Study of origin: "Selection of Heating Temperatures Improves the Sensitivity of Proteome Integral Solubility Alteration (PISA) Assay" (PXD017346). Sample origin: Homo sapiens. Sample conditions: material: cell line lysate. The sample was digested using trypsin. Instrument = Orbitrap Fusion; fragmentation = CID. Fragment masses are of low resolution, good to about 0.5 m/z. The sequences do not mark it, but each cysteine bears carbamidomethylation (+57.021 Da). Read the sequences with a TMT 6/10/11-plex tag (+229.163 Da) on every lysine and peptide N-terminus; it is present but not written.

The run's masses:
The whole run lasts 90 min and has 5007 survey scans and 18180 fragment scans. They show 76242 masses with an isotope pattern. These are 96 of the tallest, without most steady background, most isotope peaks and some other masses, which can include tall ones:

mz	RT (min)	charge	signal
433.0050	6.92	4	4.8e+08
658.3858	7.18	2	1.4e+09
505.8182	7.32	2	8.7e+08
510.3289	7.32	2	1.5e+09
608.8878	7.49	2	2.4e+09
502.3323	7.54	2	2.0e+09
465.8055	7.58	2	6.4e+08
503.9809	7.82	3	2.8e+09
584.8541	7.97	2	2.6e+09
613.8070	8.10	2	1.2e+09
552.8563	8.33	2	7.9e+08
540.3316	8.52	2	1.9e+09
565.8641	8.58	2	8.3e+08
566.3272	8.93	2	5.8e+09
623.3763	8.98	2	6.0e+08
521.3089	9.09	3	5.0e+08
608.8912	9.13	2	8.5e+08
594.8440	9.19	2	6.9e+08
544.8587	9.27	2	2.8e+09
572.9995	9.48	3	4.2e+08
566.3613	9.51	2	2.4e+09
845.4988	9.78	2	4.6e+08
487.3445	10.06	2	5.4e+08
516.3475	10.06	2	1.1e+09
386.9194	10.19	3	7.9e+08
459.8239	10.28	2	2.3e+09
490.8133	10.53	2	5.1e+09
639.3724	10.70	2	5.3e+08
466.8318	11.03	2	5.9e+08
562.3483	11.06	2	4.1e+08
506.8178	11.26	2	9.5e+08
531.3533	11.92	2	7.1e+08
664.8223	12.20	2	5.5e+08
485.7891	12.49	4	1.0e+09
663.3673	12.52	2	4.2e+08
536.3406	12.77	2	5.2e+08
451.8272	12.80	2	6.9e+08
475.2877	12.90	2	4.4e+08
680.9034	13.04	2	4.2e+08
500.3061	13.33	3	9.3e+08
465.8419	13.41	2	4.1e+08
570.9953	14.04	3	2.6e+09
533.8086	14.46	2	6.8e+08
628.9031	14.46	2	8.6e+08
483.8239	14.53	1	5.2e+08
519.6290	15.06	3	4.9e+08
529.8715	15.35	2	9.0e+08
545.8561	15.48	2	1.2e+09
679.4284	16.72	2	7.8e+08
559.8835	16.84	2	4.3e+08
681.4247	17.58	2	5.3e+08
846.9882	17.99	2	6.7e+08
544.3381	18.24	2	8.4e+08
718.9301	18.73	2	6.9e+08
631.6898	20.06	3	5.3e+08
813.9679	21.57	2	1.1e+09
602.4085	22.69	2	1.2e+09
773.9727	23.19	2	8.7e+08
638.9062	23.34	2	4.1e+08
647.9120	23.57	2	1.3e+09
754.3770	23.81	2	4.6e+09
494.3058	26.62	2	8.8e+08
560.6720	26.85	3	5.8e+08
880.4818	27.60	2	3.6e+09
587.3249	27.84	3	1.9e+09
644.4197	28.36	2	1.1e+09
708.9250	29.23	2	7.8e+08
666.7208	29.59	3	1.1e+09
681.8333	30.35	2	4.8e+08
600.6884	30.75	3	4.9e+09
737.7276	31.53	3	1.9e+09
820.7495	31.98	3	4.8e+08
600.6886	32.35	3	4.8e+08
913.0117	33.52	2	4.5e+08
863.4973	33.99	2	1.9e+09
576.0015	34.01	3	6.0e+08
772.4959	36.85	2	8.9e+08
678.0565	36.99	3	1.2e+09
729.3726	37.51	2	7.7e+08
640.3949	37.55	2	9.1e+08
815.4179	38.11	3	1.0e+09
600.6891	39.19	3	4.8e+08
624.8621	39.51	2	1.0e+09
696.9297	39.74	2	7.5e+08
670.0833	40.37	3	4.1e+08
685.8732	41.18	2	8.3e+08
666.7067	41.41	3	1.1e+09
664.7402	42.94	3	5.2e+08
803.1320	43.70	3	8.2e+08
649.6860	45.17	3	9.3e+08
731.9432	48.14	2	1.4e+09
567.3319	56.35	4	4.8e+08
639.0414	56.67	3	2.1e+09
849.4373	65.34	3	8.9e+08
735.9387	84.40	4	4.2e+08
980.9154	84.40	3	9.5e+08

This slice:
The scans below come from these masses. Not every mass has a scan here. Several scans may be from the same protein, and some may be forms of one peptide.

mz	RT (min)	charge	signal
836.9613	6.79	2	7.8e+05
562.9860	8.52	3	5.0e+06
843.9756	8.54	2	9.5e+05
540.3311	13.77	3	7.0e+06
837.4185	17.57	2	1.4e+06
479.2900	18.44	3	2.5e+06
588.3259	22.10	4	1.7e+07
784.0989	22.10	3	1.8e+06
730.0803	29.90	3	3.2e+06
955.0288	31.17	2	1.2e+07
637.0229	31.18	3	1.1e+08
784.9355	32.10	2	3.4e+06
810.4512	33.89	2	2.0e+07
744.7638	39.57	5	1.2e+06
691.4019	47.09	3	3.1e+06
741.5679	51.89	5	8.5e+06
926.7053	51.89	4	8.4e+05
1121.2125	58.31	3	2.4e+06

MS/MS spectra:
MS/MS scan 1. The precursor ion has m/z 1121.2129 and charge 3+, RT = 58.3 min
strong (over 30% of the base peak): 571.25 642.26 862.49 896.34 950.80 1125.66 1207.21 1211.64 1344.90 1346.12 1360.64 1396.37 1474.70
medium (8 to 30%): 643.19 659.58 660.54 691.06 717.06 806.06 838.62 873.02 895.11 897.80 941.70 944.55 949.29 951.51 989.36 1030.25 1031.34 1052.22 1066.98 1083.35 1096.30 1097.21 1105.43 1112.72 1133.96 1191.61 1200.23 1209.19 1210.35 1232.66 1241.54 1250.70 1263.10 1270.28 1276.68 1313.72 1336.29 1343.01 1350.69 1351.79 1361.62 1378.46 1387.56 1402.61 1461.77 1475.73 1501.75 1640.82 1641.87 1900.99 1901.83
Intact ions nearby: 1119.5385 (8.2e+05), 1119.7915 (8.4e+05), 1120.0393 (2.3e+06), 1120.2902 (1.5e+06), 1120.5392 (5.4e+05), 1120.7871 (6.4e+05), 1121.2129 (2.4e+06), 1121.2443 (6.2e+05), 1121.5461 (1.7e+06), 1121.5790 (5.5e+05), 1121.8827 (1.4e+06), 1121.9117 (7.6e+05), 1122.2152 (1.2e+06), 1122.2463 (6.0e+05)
Best hit: LWMDDVNEQNPTDISYVYSGYAPLSVR (prob. 0.99)
Source protein: Vacuolar protein sorting-associated protein 33A (VPS33A, Q96AX1)
Ion assignments: {"1360.64": "b9 or b21(2+)", "1396.37": "b22(2+)", "571.25": "y5", "1474.70": "b10", "642.26": "y6", "896.34": "y16(2+)", "950.80": "b14(2+)", "1207.21": "b18(2+)", "1125.66": "b17(2+)", "1211.64": "y11", "862.49": "y8", "1900.99": "b14", "1112.72": "y10", "949.29": "y9", "1461.77": "y13", "1270.28": "b20-18(2+)", "1250.70": "b19(2+)", "1232.66": "b8", "1066.98": "b16-18(2+)", "989.36": "b6", "643.19": "y6 M+1", "1475.73": "b10 M+1", "1901.83": "b14 M+1", "1241.54": "b19-18(2+)", "944.55": "y17(2+)"}

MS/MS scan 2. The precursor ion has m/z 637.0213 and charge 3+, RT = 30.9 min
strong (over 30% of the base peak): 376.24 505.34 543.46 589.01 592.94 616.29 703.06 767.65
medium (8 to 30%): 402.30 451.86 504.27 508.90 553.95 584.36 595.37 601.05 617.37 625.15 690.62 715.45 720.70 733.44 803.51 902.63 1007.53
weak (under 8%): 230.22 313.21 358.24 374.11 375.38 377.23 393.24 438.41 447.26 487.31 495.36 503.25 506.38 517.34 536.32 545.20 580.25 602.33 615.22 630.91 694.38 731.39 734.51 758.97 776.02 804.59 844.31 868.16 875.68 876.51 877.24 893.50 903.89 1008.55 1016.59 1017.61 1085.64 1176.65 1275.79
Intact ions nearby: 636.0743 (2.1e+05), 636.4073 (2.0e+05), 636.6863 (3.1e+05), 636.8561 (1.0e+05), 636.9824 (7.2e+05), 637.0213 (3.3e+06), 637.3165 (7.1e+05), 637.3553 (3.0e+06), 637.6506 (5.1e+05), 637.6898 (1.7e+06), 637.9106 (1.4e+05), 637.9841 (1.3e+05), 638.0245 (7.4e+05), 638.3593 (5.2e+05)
Best hit: YPSIIVNCVEEK (prob. 0.99)
Source protein: 5'-3' exoribonuclease 2 (XRN2, Q9H0D6)
Ion assignments: {"589.01": "b8(2+)", "376.24": "y1", "505.34": "y2", "703.06": "b10(2+)", "767.65": "b11(2+)", "803.51": "b5", "902.63": "b6", "451.86": "b6(2+)", "733.44": "y4", "504.27": "y6(2+)", "690.62": "b4", "402.30": "b5(2+)", "715.45": "y4-18", "553.95": "y7(2+)", "1007.53": "y6", "508.90": "b7(2+)", "487.31": "y2-18", "393.24": "b1", "1016.59": "b7", "447.26": "y5(2+)", "893.50": "y5", "804.59": "b5 M+1", "377.23": "y1 M+1", "506.38": "y2 M+1", "1176.65": "b8", "734.51": "y4 M+1", "1017.61": "b7 M+1", "1275.79": "b9", "1008.55": "y6 M+1"}

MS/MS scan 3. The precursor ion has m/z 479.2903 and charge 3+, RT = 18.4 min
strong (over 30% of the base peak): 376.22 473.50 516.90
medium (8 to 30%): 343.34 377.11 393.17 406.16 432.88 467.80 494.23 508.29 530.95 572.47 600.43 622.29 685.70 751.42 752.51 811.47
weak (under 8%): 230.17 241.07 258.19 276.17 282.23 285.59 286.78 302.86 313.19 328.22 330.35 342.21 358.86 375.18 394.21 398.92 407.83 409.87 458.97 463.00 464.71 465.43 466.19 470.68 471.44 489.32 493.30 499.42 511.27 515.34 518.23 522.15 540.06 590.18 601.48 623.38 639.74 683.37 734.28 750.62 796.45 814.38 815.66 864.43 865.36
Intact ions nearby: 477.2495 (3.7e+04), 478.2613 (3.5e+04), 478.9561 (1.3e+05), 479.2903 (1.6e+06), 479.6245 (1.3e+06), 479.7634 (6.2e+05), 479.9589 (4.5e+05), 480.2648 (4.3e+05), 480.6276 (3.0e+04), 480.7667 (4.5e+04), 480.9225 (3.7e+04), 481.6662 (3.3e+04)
Best hit: YTQELT[Dehydrated]LK (prob. 0.90)
Source protein: Integrin alpha-6 (ITGA6, P23229)
Ion assignments: {"473.50": "parent-18(3+)", "376.22": "y1", "751.42": "b4", "343.34": "y4(2+)", "622.29": "b3", "572.47": "y3", "530.95": "b7(2+)", "393.17": "b1", "377.11": "y1 M+1", "432.88": "b5(2+)", "494.23": "b2", "752.51": "b4 M+1", "623.38": "b3 M+1", "489.32": "y2", "407.83": "y5(2+)", "864.43": "b5", "394.21": "b1 M+1"}

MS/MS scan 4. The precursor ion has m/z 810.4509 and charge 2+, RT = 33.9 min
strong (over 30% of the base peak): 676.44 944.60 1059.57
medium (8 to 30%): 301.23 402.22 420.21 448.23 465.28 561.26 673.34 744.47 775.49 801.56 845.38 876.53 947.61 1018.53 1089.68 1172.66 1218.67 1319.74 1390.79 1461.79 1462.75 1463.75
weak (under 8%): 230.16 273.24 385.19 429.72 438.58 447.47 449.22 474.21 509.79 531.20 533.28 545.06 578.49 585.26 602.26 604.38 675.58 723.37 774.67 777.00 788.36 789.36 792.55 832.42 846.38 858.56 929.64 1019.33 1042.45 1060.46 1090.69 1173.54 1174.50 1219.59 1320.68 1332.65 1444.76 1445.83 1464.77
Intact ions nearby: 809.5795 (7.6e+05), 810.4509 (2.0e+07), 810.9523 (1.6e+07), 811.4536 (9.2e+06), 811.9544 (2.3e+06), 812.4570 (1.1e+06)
Best hit: AFIDVTAAAENIR (prob. 0.99)
Source protein: Integrin alpha-6 (ITGA6, P23229)
Ion assignments: {"944.60": "y9", "676.44": "b4", "1059.57": "y10", "1319.74": "y12", "1172.66": "y11", "448.23": "b2", "845.38": "y8", "775.49": "b5", "561.26": "b3", "1018.53": "b8", "301.23": "b1", "1218.67": "b10", "801.56": "parent-18(2+)", "744.47": "y7", "402.22": "y3", "876.53": "b6", "1089.68": "b9", "947.61": "b7", "673.34": "y6", "420.21": "a2", "1060.46": "y10 M+1", "602.26": "y5", "1332.65": "b11", "929.64": "b7-18", "1445.83": "b12", "533.28": "a3", "273.24": "a1", "858.56": "b6-18", "1320.68": "y12 M+1", "1019.33": "b8 M+1", "1173.54": "y11 M+1", "531.20": "y4", "846.38": "y8 M+1", "385.19": "y3-17", "1042.45": "y10-17", "1219.59": "b10 M+1", "449.22": "b2 M+1", "1090.69": "b9 M+1"}

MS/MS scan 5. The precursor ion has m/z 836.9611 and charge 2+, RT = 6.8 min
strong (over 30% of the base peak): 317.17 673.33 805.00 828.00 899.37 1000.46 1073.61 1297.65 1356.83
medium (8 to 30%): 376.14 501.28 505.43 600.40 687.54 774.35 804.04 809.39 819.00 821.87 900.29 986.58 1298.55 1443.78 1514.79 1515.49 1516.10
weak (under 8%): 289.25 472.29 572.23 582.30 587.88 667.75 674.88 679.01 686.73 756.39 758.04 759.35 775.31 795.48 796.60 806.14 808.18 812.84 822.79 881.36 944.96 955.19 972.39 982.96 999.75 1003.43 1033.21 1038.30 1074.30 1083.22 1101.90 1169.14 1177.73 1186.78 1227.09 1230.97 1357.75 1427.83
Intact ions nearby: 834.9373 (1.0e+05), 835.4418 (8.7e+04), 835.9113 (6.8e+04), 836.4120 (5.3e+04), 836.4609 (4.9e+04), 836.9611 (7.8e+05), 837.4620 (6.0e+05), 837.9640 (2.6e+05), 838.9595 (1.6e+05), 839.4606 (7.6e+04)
Best hit: SPSVSSPEPAEK (prob. 0.99)
Source protein: Serine/arginine repetitive matrix protein 2 (SRRM2, Q9UQ35)
Ion assignments: {"673.33": "y4", "1000.46": "b8", "899.37": "y6", "1356.83": "y11", "828.00": "parent-18(2+)", "1073.61": "y8", "1297.65": "b11", "317.17": "b1", "376.14": "y1", "774.35": "b6", "600.40": "b4", "986.58": "y7", "687.54": "b5", "505.43": "y2", "900.29": "y6 M+1", "501.28": "b3", "1298.55": "b11 M+1", "582.30": "b4-18", "572.23": "a4", "289.25": "a1", "881.36": "y6-18", "775.31": "b6 M+1", "1357.75": "y11 M+1", "679.01": "y11(2+)", "756.39": "b6-18"}

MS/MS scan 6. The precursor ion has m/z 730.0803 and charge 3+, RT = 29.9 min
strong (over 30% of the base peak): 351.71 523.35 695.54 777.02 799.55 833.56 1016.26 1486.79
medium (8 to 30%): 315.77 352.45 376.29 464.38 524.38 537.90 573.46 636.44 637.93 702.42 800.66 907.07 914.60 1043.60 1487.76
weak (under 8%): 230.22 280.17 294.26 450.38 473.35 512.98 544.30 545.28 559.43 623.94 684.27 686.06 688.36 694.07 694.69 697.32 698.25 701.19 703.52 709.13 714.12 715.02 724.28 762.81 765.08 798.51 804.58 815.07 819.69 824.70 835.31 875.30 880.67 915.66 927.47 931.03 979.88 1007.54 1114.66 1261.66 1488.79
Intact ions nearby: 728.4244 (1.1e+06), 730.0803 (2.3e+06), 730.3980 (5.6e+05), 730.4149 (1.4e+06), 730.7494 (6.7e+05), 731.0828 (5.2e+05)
Best hit: KDPQFAEDYIFK (prob. 0.99)
Source protein: 5'-3' exoribonuclease 2 (XRN2, Q9H0D6)
Ion assignments: {"351.71": "b2(2+)", "695.54": "y9(2+) or b8(2+)", "777.02": "b9(2+)", "523.35": "y2", "833.56": "b10(2+)", "1486.79": "y10", "799.55": "y4 or b3", "637.93": "b7(2+)", "636.44": "y3", "702.42": "b2", "573.46": "b6(2+)", "1487.76": "y10 M+1", "376.29": "y1", "914.60": "y5", "907.07": "b11(2+)", "537.90": "b5(2+)", "464.38": "b4(2+)", "1043.60": "y6", "524.38": "y2 M+1", "1114.66": "y7", "915.66": "y5 M+1", "703.52": "b2 M+1", "559.43": "a1", "927.47": "b4", "294.26": "b1(2+)", "1261.66": "y8"}

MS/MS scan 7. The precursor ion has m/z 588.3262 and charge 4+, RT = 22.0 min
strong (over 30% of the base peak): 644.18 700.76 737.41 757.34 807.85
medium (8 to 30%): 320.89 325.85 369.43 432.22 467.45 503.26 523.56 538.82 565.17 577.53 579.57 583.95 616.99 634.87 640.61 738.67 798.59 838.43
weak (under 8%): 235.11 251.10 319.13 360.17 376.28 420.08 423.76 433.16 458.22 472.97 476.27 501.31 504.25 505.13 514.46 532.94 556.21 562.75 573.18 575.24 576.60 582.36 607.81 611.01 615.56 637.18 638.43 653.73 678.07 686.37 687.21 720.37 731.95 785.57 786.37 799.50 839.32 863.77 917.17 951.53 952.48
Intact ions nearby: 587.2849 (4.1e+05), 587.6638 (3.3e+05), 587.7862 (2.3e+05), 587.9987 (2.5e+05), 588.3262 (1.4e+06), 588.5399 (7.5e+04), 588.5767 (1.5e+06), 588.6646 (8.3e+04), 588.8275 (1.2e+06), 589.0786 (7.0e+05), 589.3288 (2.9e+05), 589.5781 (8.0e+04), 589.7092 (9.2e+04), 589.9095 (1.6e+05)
Best hit: RDQPAFTPSGILTPHALGSR (prob. 0.99)
Source protein: 5'-3' exoribonuclease 2 (XRN2, Q9H0D6)
Ion assignments: {"700.76": "b11(2+)", "644.18": "b10(2+)", "737.41": "y7", "807.85": "b13(2+)", "757.34": "b12(2+)", "369.43": "y7(2+)", "640.61": "b16(3+)", "523.56": "b7(2+)", "583.95": "parent-18(4+)", "503.26": "y5", "320.89": "y6(2+)", "838.43": "y8", "616.99": "b15(3+)", "798.59": "b13-18(2+)", "432.22": "y4", "532.94": "y10(2+)", "501.31": "b2", "839.32": "y8 M+1", "504.25": "y5 M+1", "319.13": "y3", "951.53": "y9", "433.16": "y4 M+1", "476.27": "y9(2+)", "952.48": "y9 M+1"}

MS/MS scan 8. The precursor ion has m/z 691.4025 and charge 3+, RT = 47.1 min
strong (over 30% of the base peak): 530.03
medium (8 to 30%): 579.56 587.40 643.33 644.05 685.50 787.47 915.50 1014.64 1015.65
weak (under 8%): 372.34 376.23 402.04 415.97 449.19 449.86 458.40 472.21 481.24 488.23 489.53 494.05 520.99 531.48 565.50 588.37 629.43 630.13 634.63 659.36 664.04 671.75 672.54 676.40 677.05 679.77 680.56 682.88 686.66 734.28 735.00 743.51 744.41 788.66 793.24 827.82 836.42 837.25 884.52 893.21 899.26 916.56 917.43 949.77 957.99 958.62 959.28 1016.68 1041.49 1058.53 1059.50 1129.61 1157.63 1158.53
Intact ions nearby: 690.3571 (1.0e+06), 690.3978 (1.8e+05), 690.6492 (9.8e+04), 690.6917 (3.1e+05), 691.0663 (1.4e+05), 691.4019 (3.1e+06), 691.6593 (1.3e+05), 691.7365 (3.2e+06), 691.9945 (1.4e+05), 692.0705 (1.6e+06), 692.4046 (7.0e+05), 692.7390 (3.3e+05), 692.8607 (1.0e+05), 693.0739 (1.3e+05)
Best hit: VREESLDVQTVVSLLR (prob. 0.99)
Source protein: Zinc finger and BTB domain-containing protein 40 (ZBTB40, Q9NUA8)
Ion assignments: {"530.03": "b7(2+)", "1014.64": "y9", "643.33": "b9(2+)", "587.40": "y5", "579.56": "b8(2+)", "787.47": "y7", "1015.65": "y9 M+1", "915.50": "y8", "788.66": "y7 M+1", "488.23": "y4", "588.37": "y5 M+1", "949.77": "b15(2+)", "916.56": "y8 M+1", "1157.63": "b8", "458.40": "y8(2+)", "1058.53": "b7", "1158.53": "b8 M+1"}

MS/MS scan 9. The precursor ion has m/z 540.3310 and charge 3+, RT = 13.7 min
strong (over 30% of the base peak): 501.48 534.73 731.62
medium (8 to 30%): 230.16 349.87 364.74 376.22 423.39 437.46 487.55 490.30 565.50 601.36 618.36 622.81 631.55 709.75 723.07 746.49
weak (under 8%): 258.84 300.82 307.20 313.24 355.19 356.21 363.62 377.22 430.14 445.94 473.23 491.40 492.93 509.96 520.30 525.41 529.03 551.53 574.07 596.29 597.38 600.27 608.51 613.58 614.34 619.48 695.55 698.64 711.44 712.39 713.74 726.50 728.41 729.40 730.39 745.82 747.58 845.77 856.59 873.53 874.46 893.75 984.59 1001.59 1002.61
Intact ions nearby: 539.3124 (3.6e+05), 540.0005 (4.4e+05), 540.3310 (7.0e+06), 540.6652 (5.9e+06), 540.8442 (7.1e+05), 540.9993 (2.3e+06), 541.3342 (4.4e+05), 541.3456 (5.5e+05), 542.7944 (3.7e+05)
Best hit: RINLFQQNK (prob. 0.99)
Source protein: DNA excision repair protein ERCC-6-like (ERCC6L, Q2NKX8)
Ion assignments: {"534.73": "parent-18(3+)", "501.48": "b6(2+)", "490.30": "y2", "618.36": "y3", "622.81": "b8(2+)", "565.50": "b7(2+)", "437.46": "b5(2+)", "376.22": "y1", "746.49": "y4", "601.36": "y3-17", "729.40": "y4-17", "873.53": "b5", "491.40": "y2 M+1", "726.50": "b4", "1001.59": "b6", "307.20": "b3(2+)", "619.48": "y3 M+1", "730.39": "y4-17 M+1", "747.58": "y4 M+1", "874.46": "b5 M+1", "377.22": "y1 M+1", "1002.61": "b6 M+1"}

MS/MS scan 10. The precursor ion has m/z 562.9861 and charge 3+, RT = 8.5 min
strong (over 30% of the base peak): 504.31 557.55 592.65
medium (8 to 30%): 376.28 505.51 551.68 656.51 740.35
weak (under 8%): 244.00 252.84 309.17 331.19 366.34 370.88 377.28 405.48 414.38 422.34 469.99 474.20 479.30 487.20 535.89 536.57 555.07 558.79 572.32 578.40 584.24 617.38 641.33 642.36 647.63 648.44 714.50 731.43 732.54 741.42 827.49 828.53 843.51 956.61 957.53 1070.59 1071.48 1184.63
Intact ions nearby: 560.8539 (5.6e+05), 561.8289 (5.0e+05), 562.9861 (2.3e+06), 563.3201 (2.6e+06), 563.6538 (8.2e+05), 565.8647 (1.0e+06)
Best hit: EGPQVSENLQK (prob. 0.99)
Source protein: Nuclear receptor coactivator 7 (NCOA7, Q8NI08)
Ion assignments: {"592.65": "b9(2+)", "504.31": "y2", "376.28": "y1", "505.51": "y2 M+1", "740.35": "b5", "656.51": "b10(2+)", "535.89": "b8(2+)", "377.28": "y1 M+1", "741.42": "b5 M+1", "731.43": "y4", "370.88": "b5(2+)", "414.38": "b6(2+)", "366.34": "y4(2+)", "617.38": "y3", "641.33": "b4", "956.61": "b7", "827.49": "b6", "252.84": "y2(2+)", "732.54": "y4 M+1", "957.53": "b7 M+1", "642.36": "b4 M+1", "828.53": "b6 M+1"}

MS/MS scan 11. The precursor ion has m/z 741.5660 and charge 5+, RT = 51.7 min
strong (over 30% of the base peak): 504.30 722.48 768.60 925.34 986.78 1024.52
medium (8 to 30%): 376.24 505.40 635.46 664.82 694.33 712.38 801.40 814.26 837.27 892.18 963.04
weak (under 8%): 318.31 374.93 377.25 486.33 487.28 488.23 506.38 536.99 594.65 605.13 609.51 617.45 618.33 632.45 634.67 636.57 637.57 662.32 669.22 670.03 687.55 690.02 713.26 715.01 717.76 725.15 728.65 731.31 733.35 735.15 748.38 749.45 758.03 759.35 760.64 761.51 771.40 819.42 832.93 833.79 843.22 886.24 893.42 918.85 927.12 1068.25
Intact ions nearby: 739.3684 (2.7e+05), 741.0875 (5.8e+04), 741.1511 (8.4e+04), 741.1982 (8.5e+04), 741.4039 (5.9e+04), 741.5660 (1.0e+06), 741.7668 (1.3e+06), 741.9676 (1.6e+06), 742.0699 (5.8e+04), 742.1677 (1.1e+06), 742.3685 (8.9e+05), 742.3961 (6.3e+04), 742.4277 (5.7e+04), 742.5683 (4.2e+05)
Best hit: IRLDETDDPDDYGDRESGCSFVLALMQK (prob. 0.99)
Source protein: Calpain-1 catalytic subunit (CAPN1, P07384)
Ion assignments: {"925.34": "b14(2+)", "504.30": "y2", "892.18": "b21(3+)", "801.40": "y5-18 or y19-18(3+)", "635.46": "y3", "376.24": "y1", "505.40": "y2 M+1", "712.38": "b16(3+)", "636.57": "y3 M+1", "758.03": "b11(2+)", "1068.25": "b16(2+)", "487.28": "y2-17", "377.25": "y1 M+1", "618.33": "y3-17", "748.38": "y4", "486.33": "y2-18", "318.31": "y3(2+)", "819.42": "y5", "488.23": "y2-17 M+1", "749.45": "y4 M+1"}

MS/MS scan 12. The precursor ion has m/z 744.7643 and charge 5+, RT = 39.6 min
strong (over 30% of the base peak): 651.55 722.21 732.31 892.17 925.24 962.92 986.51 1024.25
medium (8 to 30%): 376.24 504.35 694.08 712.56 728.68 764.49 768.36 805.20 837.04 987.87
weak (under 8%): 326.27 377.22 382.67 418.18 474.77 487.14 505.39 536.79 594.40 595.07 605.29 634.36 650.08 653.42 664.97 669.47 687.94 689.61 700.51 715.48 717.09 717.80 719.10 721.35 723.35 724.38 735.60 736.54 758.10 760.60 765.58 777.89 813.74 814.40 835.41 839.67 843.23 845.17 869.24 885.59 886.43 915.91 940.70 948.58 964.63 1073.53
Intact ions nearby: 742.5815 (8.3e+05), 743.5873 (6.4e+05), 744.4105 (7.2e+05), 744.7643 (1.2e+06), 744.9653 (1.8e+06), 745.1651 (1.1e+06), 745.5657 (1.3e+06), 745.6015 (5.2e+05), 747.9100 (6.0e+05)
Compared with scan 11, the neutral mass is about 15.99 Da heavier. The peaks in common include scan 11's b21(3+), y1 and y2. Shifted by that mass: scan 11's y3 to 651.55, y4 to 764.49, y5 to 835.41.
Best hit: IRLDETDDPDDYGDRESGCSFVLALM[Oxidation]QK (prob. 0.99)
Source protein: Calpain-1 catalytic subunit (CAPN1, P07384)
Ion assignments: {"986.51": "b24(3+)", "925.24": "b14(2+) or b22(3+)", "962.92": "b23(3+)", "892.17": "b21(3+)", "651.55": "y3", "1024.25": "b25(3+)", "504.35": "y2", "376.24": "y1", "712.56": "b16(3+) or y10-18(2+)", "764.49": "y4", "835.41": "y5", "377.22": "y1 M+1", "505.39": "y2 M+1", "765.58": "y4 M+1", "948.58": "y6"}

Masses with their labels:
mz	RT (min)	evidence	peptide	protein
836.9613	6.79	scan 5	SPSVSSPEPAEK	SRRM2
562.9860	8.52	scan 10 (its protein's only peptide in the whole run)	EGPQVSENLQK	NCOA7 (rests on one peptide)
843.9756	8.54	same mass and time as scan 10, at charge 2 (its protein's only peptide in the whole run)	EGPQVSENLQK	NCOA7 (rests on one peptide)
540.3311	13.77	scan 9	RINLFQQNK	ERCC6L
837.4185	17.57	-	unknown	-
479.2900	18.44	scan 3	YTQELT[Dehydrated]LK	ITGA6
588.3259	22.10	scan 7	RDQPAFTPSGILTPHALGSR	XRN2
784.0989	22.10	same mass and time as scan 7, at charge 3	RDQPAFTPSGILTPHALGSR	XRN2
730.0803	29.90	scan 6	KDPQFAEDYIFK	XRN2
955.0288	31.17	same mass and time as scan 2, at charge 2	YPSIIVNCVEEK	XRN2
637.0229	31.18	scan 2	YPSIIVNCVEEK	XRN2
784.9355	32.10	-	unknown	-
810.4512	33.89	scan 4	AFIDVTAAAENIR	ITGA6
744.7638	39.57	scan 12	IRLDETDDPDDYGDRESGCSFVLALM[Oxidation]QK	CAPN1
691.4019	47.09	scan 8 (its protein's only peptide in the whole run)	VREESLDVQTVVSLLR	ZBTB40 (rests on one peptide)
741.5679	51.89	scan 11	IRLDETDDPDDYGDRESGCSFVLALMQK	CAPN1
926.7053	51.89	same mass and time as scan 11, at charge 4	IRLDETDDPDDYGDRESGCSFVLALMQK	CAPN1
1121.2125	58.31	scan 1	LWMDDVNEQNPTDISYVYSGYAPLSVR	VPS33A

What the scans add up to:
- Scans 2, 6 and 7: 3 peptides of 5'-3' exoribonuclease 2 (XRN2, Q9H0D6). These scans cover residues 14-25, 427-446 and 756-767 of its 950 residues.
- Scans 3 and 4: 2 peptides of Integrin alpha-6 (ITGA6, P23229). These scans cover residues 587-594 and 1016-1028 of its 1130 residues.